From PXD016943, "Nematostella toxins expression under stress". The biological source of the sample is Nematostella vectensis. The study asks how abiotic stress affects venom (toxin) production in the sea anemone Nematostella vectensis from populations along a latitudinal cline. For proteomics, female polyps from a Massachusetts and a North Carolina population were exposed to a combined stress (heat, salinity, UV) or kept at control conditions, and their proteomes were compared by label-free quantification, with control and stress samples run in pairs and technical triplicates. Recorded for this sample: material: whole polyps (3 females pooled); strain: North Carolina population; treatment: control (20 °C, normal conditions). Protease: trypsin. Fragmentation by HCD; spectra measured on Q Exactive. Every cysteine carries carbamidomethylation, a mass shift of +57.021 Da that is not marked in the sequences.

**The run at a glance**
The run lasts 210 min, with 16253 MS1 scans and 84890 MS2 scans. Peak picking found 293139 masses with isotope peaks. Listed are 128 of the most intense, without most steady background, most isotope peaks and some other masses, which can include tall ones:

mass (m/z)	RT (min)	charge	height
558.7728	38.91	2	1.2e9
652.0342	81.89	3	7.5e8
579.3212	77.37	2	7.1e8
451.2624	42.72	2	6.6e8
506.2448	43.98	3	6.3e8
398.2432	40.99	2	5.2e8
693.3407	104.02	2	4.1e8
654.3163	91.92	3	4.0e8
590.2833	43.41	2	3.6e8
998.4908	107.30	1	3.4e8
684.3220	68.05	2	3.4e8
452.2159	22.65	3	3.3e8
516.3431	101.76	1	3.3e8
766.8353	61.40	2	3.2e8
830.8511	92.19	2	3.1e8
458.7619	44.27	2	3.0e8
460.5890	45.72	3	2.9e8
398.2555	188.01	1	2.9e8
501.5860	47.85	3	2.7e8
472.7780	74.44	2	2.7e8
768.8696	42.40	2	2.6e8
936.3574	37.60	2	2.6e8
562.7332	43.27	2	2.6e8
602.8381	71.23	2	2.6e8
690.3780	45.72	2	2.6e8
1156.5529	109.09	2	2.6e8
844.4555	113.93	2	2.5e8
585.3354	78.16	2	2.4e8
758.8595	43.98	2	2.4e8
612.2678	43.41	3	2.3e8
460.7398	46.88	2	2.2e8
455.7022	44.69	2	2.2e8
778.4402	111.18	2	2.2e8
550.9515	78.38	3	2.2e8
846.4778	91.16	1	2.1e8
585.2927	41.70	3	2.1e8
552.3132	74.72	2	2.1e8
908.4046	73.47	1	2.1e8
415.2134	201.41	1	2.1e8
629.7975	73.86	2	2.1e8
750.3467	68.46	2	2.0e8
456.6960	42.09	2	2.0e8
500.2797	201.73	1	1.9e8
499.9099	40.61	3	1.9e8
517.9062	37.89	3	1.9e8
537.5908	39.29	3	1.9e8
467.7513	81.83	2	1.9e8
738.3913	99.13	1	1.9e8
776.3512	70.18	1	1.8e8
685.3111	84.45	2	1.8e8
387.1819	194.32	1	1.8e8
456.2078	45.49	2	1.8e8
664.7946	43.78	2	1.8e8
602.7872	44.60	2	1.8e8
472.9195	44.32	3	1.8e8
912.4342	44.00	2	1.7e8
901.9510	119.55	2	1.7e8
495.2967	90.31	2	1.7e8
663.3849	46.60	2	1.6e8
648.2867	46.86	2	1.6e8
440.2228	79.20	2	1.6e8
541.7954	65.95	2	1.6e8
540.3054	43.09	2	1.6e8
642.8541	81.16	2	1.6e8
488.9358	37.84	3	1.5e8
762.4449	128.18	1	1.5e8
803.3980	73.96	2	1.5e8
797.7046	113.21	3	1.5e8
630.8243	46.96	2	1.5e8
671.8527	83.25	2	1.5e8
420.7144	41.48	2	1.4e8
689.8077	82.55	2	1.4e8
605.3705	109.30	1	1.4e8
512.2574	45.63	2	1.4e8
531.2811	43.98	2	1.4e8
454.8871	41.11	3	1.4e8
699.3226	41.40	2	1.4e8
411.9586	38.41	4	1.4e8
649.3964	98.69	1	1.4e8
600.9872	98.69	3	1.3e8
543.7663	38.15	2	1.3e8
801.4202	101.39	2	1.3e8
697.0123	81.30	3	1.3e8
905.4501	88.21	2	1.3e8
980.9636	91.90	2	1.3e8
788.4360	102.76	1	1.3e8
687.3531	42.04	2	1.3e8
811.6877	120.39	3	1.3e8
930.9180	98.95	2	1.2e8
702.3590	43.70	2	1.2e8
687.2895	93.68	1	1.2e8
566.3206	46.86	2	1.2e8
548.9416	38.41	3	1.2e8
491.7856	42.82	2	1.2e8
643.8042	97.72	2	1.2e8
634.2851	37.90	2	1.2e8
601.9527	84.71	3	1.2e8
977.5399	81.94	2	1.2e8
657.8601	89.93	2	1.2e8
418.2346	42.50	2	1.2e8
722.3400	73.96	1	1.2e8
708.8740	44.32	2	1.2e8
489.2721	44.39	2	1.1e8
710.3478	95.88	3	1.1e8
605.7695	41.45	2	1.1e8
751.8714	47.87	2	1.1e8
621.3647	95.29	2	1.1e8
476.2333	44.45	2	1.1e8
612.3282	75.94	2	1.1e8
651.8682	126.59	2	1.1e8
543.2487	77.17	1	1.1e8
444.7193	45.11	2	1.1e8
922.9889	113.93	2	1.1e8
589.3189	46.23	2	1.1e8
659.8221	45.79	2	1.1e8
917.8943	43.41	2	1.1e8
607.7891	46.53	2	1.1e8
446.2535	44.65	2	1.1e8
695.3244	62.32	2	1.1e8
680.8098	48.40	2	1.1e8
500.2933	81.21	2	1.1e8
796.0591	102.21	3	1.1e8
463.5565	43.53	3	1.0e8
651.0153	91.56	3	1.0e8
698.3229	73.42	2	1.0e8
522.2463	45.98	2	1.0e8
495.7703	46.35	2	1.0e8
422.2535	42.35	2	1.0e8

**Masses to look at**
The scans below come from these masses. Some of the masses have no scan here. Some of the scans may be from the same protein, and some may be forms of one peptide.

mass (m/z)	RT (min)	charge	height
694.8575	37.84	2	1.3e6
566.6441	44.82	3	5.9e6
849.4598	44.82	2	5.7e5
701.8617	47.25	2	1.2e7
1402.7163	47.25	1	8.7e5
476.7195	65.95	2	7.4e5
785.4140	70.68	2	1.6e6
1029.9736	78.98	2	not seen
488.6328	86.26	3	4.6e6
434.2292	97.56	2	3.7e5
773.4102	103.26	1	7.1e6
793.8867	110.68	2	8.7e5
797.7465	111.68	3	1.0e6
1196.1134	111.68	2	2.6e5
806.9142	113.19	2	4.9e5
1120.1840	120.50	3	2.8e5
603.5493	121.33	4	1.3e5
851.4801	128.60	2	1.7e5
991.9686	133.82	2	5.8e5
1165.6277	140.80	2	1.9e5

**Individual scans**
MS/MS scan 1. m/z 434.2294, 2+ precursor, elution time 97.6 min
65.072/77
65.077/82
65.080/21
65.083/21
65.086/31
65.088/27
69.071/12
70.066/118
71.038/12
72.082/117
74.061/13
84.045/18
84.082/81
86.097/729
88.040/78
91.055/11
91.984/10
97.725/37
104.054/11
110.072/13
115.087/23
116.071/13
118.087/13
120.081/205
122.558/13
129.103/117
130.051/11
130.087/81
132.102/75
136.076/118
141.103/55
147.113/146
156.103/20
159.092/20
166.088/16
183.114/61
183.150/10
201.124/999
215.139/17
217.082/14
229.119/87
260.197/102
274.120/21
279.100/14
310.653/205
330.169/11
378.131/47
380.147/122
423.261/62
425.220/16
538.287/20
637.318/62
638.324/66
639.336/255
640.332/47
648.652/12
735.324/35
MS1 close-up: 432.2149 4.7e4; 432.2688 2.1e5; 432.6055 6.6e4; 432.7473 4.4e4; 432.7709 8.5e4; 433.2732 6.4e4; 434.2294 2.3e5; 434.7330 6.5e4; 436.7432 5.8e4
Explained peaks:
ion	m/z
imm E-H2O	84.045
imm K-NH3	84.082
imm L/I	86.097
imm D	88.040
y1-H2O	129.103
y1-NH3	130.087
imm Y	136.076
y1	147.113
b2-H2O	183.114
b2	201.124
int SE	217.082
y2	260.197
int DY	279.100
b3	330.169
y3	423.261
prec-H2O²⁺	425.220
y4	538.287
Interpretation: LSEDYLK
Assignment confidence: 60%

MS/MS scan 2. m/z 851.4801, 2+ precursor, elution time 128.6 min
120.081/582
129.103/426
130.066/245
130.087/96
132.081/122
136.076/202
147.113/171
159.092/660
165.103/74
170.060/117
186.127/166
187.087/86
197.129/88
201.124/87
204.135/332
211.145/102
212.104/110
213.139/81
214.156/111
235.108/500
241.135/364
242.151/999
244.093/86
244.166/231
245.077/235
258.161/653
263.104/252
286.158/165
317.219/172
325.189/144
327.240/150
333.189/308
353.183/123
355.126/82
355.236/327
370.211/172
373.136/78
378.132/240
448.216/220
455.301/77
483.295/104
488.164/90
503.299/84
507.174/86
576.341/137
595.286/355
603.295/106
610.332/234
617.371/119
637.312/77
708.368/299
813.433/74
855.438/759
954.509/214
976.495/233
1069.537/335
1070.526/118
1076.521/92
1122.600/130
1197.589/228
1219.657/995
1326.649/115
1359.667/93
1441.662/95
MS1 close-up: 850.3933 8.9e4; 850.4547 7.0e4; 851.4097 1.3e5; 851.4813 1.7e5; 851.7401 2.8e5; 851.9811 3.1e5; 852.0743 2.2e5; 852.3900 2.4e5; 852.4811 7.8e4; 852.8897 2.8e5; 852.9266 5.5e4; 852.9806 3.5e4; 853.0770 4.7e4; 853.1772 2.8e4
Explained peaks:
ion	m/z
imm F	120.081
y1-H2O	129.103
y1-NH3	130.087
imm Y	136.076
y1	147.113
a3	214.156
b3	242.151
y2	244.166
int NPL	325.189
a4	327.240
b4	355.236
a5	455.301
b5	483.295
int PPFFN	603.295
y10²⁺	610.332
y5	617.371
b9-NH3	954.509
y9	1122.600
y10	1219.657
Interpretation: AGILQPPFFNPLYPK
Assignment confidence: 99%

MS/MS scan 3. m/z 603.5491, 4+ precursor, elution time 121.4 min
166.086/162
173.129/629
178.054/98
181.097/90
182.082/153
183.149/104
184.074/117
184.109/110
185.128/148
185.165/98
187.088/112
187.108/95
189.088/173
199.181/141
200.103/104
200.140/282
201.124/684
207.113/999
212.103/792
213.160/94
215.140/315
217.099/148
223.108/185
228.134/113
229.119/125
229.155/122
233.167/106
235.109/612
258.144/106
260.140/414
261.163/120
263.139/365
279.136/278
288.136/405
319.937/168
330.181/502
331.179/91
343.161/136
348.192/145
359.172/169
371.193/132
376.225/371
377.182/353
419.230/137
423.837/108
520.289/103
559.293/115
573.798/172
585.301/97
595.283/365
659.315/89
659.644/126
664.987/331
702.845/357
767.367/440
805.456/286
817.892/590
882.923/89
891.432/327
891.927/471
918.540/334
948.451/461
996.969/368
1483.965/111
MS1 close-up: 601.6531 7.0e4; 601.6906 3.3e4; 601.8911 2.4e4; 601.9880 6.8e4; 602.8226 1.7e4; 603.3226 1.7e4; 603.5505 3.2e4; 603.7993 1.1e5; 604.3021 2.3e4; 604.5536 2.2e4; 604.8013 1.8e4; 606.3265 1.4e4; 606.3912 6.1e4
Explained peaks:
ion	m/z
a2	207.113
b2-H2O	217.099
b2	235.109
b3-H2O	330.181
b3	348.192
int PNF	359.172
b4	419.230
y4	520.289
y8²⁺	573.798
y15³⁺	664.987
y10²⁺	702.845
y11²⁺	767.367
y12²⁺	817.892
y13-NH3²⁺	882.923
y13²⁺	891.432
y13²⁺+i	891.927
y14²⁺	948.451
y15²⁺	996.969
Interpretation: FSLAPNFTEEEFRHWFTPR
Assignment confidence: 99%

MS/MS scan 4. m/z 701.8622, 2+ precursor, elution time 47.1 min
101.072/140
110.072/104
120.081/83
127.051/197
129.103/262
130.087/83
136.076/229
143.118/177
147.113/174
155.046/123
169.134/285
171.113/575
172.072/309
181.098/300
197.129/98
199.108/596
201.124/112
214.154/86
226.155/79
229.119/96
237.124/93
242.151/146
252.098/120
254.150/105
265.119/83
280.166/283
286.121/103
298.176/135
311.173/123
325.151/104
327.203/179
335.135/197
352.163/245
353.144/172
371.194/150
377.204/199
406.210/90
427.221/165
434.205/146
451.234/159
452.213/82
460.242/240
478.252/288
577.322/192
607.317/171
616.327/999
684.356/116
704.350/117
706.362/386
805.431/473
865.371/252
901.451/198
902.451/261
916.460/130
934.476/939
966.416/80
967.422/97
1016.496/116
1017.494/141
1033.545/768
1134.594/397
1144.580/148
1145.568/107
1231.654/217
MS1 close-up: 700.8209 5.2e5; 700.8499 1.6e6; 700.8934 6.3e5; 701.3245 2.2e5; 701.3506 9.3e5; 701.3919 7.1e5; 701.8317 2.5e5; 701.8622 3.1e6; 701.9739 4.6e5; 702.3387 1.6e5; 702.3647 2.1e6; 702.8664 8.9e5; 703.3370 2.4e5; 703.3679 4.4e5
Explained peaks:
ion	m/z
y1-H2O	129.103
y1-NH3	130.087
y1	147.113
b2-NH3	155.046
int PT-CO	171.113
b2	172.072
int PT-H2O	181.098
int PT	199.108
int TV	201.124
int VE	229.119
b3-NH3	252.098
int PTV-H2O	280.166
int PTV	298.176
b4-H2O	352.163
b4-NH3	353.144
y3	377.204
int PTVE	427.221
b5-H2O	451.234
b5-NH3	452.213
y4-H2O	460.242
y4	478.252
y5	577.322
y11-H2O²⁺	607.317
y11²⁺	616.327
y6	706.362
y7	805.431
y8-H2O	916.460
y8	934.476
y9	1033.545
y10	1134.594
y11	1231.654
Interpretation: GNPTVEVEVTTEK
Assignment confidence: 99%

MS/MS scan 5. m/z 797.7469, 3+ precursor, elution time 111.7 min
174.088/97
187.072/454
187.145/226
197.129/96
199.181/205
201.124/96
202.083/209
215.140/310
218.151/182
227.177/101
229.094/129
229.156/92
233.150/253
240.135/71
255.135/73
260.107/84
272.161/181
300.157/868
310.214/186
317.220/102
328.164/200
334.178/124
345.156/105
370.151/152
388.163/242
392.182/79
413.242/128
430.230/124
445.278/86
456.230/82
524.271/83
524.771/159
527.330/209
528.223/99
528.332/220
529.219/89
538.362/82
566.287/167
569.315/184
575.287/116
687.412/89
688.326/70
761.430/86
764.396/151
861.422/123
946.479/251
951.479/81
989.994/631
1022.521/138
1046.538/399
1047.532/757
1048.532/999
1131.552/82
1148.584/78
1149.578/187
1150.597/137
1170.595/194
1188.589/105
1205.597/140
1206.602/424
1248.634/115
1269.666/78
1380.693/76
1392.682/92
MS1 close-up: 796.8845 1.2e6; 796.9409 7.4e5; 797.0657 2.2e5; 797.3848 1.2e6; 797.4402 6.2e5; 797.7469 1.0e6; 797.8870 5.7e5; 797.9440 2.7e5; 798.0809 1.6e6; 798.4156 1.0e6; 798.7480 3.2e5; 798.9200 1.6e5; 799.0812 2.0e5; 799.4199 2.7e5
Explained peaks:
ion	m/z
b2	187.072
y2-NH3	201.124
y2	218.151
a3	272.161
b3	300.157
y3	317.220
int YDL	392.182
b4	413.242
y4	445.278
y6	687.412
y15²⁺	861.422
y17²⁺	946.479
y18²⁺	989.994
y9	1022.521
y19²⁺	1046.538
Interpretation: DAIISGLNDLNDKGYDLEQVAK
Assignment confidence: 99%

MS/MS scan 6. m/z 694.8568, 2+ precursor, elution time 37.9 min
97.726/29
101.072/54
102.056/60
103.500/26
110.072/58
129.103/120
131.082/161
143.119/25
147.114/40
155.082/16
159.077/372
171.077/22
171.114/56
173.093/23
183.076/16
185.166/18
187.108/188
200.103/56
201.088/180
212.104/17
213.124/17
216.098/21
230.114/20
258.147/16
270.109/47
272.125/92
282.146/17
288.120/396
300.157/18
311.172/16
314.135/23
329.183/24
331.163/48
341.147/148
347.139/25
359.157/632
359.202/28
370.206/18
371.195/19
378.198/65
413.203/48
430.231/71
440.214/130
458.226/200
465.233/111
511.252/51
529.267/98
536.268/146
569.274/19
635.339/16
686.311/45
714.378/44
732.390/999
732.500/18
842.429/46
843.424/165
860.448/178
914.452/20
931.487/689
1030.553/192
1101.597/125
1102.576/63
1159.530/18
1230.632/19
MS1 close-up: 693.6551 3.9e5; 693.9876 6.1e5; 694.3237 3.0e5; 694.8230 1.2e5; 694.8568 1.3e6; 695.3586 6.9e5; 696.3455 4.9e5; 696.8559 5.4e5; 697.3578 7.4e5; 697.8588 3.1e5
Explained peaks:
ion	m/z
imm Q	101.072
imm E	102.056
y1-H2O	129.103
a2	131.082
int AV-CO	143.119
y1	147.114
b2	159.077
int AV	171.114
int AE-CO	173.093
int AE-H2O	183.076
int AQ	200.103
int AE	201.088
int VAS	258.147
b3-H2O	270.109
int AEA	272.125
int EAV-H2O	282.146
b3	288.120
int EAV	300.157
a4	331.163
b4-H2O	341.147
b4	359.157
int AEAV	371.195
y4	378.198
a5	430.231
b5-H2O	440.214
b5	458.226
y5	465.233
b6-H2O	511.252
b6	529.267
y6	536.268
y7	635.339
y8-H2O	714.378
y8	732.390
y9-H2O	842.429
y9-NH3	843.424
y9	860.448
y10-NH3	914.452
y10	931.487
y11	1030.553
y12	1101.597
y13	1230.632
Interpretation: SAEAVAQPVASSGSK
Assignment confidence: 99%

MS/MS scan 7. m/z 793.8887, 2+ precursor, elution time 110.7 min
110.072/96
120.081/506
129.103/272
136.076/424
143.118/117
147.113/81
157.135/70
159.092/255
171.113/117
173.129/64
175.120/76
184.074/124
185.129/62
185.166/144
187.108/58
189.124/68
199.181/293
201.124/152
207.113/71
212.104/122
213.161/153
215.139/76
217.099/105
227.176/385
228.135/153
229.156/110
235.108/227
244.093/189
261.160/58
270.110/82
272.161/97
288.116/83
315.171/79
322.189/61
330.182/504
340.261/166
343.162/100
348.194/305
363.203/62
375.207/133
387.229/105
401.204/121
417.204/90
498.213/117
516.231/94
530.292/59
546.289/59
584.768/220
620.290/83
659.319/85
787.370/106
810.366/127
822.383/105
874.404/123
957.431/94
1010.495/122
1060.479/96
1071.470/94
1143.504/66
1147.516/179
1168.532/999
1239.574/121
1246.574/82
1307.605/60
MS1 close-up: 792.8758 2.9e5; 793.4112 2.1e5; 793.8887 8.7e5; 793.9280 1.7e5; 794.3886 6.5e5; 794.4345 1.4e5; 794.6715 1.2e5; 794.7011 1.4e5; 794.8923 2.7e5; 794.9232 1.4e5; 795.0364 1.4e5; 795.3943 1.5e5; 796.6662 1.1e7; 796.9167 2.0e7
Against scan 3, the neutral mass is about 824.40 Da lighter. Recurring here: that scan's b2 and b3. Moved by the same mass, divided by the ion's charge: scan 3's y15²⁺ to 584.768 (y9²⁺ here).
Explained peaks:
ion	m/z
imm F	120.081
y1	175.120
a2	207.113
b2-H2O	217.099
b2	235.108
int SLA	272.161
y2	322.189
b3-H2O	330.182
b3	348.194
y9²⁺	584.768
y10²⁺	620.290
y6	810.366
y7	957.431
y8	1071.470
y9	1168.532
y10	1239.574
Interpretation: FSLAPNFTEEEFR
Assignment confidence: 90%

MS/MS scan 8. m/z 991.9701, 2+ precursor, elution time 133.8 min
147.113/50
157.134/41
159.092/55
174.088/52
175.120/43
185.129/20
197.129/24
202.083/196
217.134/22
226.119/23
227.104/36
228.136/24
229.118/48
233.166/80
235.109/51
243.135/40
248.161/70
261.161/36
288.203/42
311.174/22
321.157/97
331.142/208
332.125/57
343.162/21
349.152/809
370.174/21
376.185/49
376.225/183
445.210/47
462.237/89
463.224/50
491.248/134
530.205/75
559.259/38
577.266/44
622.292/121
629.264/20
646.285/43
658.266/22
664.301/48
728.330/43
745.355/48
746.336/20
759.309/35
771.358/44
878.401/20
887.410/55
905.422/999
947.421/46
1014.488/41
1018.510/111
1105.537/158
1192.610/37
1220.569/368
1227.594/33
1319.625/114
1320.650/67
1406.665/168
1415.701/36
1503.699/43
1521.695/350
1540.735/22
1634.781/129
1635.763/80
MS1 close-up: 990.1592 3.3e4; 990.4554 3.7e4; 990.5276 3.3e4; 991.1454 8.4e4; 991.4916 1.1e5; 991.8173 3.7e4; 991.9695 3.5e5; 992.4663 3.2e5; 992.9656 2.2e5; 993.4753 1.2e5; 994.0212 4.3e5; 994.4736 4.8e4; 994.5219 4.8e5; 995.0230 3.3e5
Explained peaks:
ion	m/z
y1	147.113
imm W	159.092
a2	174.088
b2	202.083
int ID	229.118
int FI-CO	233.166
int SF	235.109
y2	248.161
int FI	261.161
a3	321.157
b3-H2O	331.142
b3-NH3	332.125
b3	349.152
int FID	376.185
y4	376.225
b4-NH3	445.210
b4	462.237
int SFID	463.224
y5	491.248
int PWMD	530.205
b5-H2O	559.259
b5	577.266
y6	622.292
b6-H2O	646.285
int PWMDGA	658.266
b6	664.301
b7-H2O	745.355
b7-NH3	746.336
b8	878.401
y8-H2O	887.410
y8	905.422
b9-H2O	947.421
y9	1018.510
y10	1105.537
y11	1220.569
y12	1319.625
y13	1406.665
y14-H2O	1503.699
y14	1521.695
y15	1634.781
Interpretation: NSFIDSVDSLPWMDGATK
Assignment confidence: 99%

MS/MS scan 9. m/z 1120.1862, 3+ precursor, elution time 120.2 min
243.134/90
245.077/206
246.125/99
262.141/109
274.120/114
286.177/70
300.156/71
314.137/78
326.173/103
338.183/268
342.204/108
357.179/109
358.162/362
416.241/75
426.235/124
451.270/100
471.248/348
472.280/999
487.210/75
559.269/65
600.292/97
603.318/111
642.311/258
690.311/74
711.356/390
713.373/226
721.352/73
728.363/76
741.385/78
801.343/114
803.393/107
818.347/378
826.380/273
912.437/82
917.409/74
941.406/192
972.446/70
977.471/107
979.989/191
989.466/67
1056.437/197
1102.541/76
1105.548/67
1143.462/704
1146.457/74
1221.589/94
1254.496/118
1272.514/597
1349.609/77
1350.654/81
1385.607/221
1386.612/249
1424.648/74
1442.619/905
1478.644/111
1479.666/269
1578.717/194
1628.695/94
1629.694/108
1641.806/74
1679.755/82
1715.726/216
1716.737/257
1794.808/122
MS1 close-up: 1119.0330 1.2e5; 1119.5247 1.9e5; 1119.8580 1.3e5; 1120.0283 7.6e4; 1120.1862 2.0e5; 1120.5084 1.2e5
Explained peaks:
ion	m/z
int EL	243.134
int DE	245.077
int SW-CO	246.125
int SW	274.120
int GLE	300.156
y2	338.183
b3	342.204
int LDE	358.162
y3	451.270
b4	471.248
y5	711.356
b6	713.373
b14²⁺	721.352
y6	826.380
y7	941.406
b19-H2O²⁺	977.471
y8	1056.437
y9	1143.462
y10-H2O	1254.496
y10	1272.514
y11	1385.607
y11+i	1386.612
b14-NH3	1424.648
y12	1442.619
y13	1628.695
y13+i	1629.694
b16	1641.806
y14	1715.726
y14+i	1716.737
Interpretation: LLDELEEGQKGGDGTVSWGLESDDDMELYR via the M+2 peak
Assignment confidence: 99%

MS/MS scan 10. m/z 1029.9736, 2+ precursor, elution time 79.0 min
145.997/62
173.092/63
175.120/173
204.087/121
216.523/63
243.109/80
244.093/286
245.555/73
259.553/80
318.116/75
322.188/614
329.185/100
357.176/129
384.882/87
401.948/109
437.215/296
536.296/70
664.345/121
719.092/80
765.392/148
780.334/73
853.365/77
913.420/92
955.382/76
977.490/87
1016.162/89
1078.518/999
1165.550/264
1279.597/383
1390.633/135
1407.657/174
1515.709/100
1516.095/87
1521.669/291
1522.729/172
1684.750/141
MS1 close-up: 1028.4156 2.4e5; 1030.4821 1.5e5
Explained peaks:
ion	m/z
y1	175.120
int NQ	243.109
b3-H2O	244.093
y2	322.188
int TQV	329.185
b4-H2O	357.176
y3	437.215
y5	664.345
y6	765.392
y9	1078.518
y10	1165.550
y11	1279.597
y12-NH3	1390.633
y12	1407.657
y14	1684.750
Interpretation: SSSIYNQNSPTDTQVDFR
Assignment confidence: 90%

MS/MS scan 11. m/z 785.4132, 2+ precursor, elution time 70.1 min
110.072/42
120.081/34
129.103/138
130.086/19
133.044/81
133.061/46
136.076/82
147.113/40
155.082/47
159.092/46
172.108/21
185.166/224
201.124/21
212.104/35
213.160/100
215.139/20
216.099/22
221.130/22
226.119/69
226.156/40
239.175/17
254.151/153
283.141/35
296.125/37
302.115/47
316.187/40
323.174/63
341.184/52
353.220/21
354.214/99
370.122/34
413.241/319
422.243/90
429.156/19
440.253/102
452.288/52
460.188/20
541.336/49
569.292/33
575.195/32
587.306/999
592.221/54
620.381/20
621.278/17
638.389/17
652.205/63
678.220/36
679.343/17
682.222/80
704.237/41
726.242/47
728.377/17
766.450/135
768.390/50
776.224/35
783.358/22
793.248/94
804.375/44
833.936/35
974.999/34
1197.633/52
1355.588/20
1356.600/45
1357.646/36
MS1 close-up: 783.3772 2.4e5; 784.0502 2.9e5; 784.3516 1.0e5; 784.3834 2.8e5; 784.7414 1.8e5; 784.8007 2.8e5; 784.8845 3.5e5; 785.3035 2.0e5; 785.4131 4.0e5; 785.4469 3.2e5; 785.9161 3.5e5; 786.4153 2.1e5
Explained peaks:
ion	m/z
imm C(cam)	133.044
imm Y	136.076
a2	185.166
y2-H2O	201.124
b2	213.160
y3	316.187
int PQK	354.214
y4	413.241
int CGPN	429.156
y5	541.336
y12²⁺	679.343
int PNYPQK	728.377
y7	766.450
b7	804.375
y11	1197.633
y12	1357.646
Interpretation: IVCGPNYPQKPPTV
Assignment confidence: 85%

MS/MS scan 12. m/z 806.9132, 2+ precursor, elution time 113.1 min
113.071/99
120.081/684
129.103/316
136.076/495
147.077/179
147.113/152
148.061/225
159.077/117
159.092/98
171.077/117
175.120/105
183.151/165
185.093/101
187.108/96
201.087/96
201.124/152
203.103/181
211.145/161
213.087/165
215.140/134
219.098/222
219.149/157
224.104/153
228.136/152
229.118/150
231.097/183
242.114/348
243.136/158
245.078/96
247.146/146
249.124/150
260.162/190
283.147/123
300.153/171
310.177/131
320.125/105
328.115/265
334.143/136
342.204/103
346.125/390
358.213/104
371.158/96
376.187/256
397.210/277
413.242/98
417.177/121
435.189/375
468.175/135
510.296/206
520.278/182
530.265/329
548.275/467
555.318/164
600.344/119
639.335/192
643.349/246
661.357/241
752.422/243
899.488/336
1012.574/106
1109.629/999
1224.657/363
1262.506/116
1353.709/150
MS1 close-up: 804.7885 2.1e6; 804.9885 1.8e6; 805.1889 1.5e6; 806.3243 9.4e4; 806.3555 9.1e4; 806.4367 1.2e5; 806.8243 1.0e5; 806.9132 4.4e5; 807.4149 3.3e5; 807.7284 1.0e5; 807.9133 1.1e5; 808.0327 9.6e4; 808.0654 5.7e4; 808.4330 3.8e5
Explained peaks:
ion	m/z
imm F	120.081
y1-H2O	129.103
imm Y	136.076
y1	147.113
b2	159.077
b3-H2O	242.114
y2	310.177
int TED-H2O	328.115
int TED	346.125
int PLF	358.213
b4-H2O	371.158
y3	397.210
y4	510.296
y9²⁺	555.318
int PLFLE	600.344
y5	639.335
y6	752.422
y7	899.488
y8	1012.574
y9	1109.629
y10	1224.657
y11	1353.709
Interpretation: ASTEDPLFLEISYK
Assignment confidence: 99%

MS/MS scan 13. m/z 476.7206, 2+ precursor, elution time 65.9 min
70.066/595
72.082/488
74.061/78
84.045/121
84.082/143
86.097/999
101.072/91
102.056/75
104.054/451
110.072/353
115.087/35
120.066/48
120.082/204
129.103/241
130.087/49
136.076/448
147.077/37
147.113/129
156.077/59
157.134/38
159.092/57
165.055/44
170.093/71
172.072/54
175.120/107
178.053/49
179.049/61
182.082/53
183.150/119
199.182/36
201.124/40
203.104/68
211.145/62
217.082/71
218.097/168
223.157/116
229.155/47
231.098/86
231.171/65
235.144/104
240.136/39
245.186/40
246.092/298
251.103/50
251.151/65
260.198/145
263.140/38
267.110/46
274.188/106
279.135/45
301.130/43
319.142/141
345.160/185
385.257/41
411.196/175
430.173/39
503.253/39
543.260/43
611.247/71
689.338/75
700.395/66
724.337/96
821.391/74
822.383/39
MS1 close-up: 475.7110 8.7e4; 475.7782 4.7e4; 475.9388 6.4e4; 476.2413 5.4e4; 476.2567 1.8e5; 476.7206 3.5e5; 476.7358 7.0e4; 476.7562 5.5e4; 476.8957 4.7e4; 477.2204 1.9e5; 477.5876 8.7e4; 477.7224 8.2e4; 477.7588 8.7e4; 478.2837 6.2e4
Explained peaks:
ion	m/z
imm P	70.066
imm E-H2O	84.045
imm L/I	86.097
imm E	102.056
imm M	104.054
imm H	110.072
imm Y	136.076
y1	182.082
int PL-CO	183.150
int PL	211.145
int EH	267.110
y2-H2O	301.130
y2	319.142
y6²⁺	411.196
y3-H2O	430.173
int PLYE	503.253
int LYEH	543.260
y4	611.247
y5	724.337
y6	821.391
Interpretation: MPLYEHY
Assignment confidence: 85%

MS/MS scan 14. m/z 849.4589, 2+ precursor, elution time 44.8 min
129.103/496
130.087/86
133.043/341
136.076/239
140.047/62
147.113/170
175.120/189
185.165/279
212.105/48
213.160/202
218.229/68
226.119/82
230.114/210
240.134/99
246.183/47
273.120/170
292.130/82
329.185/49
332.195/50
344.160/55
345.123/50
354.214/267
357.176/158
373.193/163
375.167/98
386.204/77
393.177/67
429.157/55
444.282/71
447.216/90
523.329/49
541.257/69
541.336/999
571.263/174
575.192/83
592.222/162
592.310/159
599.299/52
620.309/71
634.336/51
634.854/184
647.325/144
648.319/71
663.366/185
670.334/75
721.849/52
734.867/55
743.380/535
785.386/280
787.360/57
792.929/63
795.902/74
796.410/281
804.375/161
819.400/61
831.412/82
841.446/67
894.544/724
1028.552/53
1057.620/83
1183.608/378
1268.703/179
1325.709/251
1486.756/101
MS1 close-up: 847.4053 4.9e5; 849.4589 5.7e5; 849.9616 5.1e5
Relative to scan 11, the neutral mass is about 128.09 Da heavier. Recurring here: scan 11's b2 and b7. Moved by the same mass, divided by the ion's charge: that scan's y3 to 444.282 (y4 here), y4 to 541.336 (y5 here), y7 to 894.544 (y8 here), y11 to 1325.709 (y12 here), y12²⁺ to 743.380 (y13²⁺ here).
Explained peaks:
ion	m/z
y1-H2O	129.103
y1-NH3	130.087
imm C(cam)	133.043
imm Y	136.076
y1	147.113
a2	185.165
int PN	212.105
b2	213.160
int PQ	226.119
y2	246.183
int PQK	354.214
b3	373.193
int PNY	375.167
int CGPN	429.157
y4	444.282
y5-H2O	523.329
y5	541.336
y11²⁺	634.854
y12²⁺	663.366
y13-NH3²⁺	734.867
y13²⁺	743.380
b7	804.375
y8	894.544
y9	1057.620
y11	1268.703
y12	1325.709
Interpretation: IVCGPNYPQKPPTVK
Assignment confidence: 99%

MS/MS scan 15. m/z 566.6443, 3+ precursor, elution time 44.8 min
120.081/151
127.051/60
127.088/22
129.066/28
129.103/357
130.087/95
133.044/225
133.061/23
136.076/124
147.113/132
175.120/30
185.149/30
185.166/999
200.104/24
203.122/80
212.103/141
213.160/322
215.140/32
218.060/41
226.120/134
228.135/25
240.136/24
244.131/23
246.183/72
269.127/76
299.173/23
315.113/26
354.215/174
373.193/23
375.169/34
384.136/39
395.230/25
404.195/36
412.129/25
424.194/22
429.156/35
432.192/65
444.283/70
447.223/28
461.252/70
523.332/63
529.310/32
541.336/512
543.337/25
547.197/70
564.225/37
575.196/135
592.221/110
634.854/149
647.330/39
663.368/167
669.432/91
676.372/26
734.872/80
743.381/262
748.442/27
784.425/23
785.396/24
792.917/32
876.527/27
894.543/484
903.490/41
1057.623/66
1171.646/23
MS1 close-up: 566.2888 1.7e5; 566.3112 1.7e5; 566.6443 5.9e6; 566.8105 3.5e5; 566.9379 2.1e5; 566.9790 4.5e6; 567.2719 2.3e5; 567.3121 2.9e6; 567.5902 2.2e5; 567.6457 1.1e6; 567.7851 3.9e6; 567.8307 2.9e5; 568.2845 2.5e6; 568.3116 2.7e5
The same neutral mass as scan 14, at another charge and at about the same time. The peaks in common include scan 14's y1, y2, y4, y5, y8, y11²⁺, y12²⁺ and y13²⁺.
Explained peaks:
ion	m/z
y1-H2O	129.103
y1-NH3	130.087
imm C(cam)	133.044
imm Y	136.076
y1	147.113
a2	185.166
int PN	212.103
b2	213.160
int CG	218.060
int PQ	226.120
y2	246.183
int GPN	269.127
int CGP	315.113
int PQK	354.215
b3	373.193
int PNY	375.169
int PPTV	395.230
int CGPN	429.156
int GPNY	432.192
y4	444.283
y5-H2O	523.332
y9²⁺	529.310
y5	541.336
y11²⁺	634.854
y12²⁺	663.368
y6	669.432
y13-NH3²⁺	734.872
y13²⁺	743.381
y14²⁺	792.917
y8-H2O	876.527
y8	894.543
y10	1171.646
Interpretation: IVCGPNYPQKPPTVK
Assignment confidence: 99%

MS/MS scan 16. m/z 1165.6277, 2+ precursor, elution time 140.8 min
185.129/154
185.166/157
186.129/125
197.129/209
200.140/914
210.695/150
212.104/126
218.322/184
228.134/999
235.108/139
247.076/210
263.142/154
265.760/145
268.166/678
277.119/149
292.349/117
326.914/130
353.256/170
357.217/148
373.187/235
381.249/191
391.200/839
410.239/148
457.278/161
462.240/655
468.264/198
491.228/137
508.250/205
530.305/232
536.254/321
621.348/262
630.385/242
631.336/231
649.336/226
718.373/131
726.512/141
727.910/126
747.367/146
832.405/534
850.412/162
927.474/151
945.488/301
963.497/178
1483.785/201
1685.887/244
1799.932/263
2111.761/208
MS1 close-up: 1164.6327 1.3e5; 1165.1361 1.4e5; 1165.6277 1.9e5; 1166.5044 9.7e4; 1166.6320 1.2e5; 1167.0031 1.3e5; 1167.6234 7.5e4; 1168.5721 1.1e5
Explained peaks: -
Interpretation: unknown

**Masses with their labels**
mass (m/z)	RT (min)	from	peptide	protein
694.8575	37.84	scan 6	SAEAVAQPVASSGSK	Glycylpeptide N-tetradecanoyltransferase (A7SPM6)
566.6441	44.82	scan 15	IVCGPNYPQKPPTVK	UBC core domain-containing protein (A7T0T9)
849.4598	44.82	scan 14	IVCGPNYPQKPPTVK	UBC core domain-containing protein (A7T0T9)
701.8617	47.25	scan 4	GNPTVEVEVTTEK	Enolase (A7S5Z0)
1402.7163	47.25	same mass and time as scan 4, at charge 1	GNPTVEVEVTTEK	Enolase (A7S5Z0)
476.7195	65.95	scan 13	MPLYEHY	Cytosol aminopeptidase (A7SX56)
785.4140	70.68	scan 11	IVCGPNYPQKPPTV	UBC core domain-containing protein (A7T0T9)
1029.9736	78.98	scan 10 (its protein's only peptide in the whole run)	SSSIYNQNSPTDTQVDFR	Amine oxidase (A7S6L3) (rests on one peptide)
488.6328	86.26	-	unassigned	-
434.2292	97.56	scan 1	LSEDYLK (uncertain)	Glycylpeptide N-tetradecanoyltransferase (A7SPM6), if the peptide is right
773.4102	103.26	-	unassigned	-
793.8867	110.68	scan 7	FSLAPNFTEEEFR	Glycylpeptide N-tetradecanoyltransferase (A7SPM6)
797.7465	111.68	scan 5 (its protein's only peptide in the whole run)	DAIISGLNDLNDKGYDLEQVAK	W2 domain-containing protein (A7S047) (rests on one peptide)
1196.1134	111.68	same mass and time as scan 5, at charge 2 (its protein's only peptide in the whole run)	DAIISGLNDLNDKGYDLEQVAK	W2 domain-containing protein (A7S047) (rests on one peptide)
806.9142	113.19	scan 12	ASTEDPLFLEISYK	Cytosol aminopeptidase (A7SX56)
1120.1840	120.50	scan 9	LLDELEEGQKGGDGTVSWGLESDDDMELYR via the M+2 peak	UBC core domain-containing protein (A7T0T9)
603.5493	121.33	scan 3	FSLAPNFTEEEFRHWFTPR	Glycylpeptide N-tetradecanoyltransferase (A7SPM6)
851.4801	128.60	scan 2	AGILQPPFFNPLYPK	Uncharacterized protein (A7SFL4)
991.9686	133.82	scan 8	NSFIDSVDSLPWMDGATK	Uncharacterized protein (A7SFL4)
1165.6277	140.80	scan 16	unassigned	-

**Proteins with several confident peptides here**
- Scans 2 and 8: 2 peptides of Uncharacterized protein (NEMVEDRAFT_v1g116629, A7SFL4). These scans cover residues 129-146 and 235-249 of its 425 residues.
- Scans 3, 6 and 7: 3 peptides of Glycylpeptide N-tetradecanoyltransferase (NEMVEDRAFT_v1g172911, A7SPM6). These scans cover residues 37-51 and 356-374 of its 492 residues. Scan 1 may belong here too.
- Scans 9, 11, 14 and 15: 3 peptides of UBC core domain-containing protein (NEMVEDRAFT_v1g195236, A7T0T9). These scans cover residues 15-44 and 66-80 of its 141 residues.
- Scans 12 and 13: 2 peptides of Cytosol aminopeptidase (NEMVEDRAFT_v1g247890, A7SX56). These scans cover residues 268-281 and 445-451 of its 536 residues.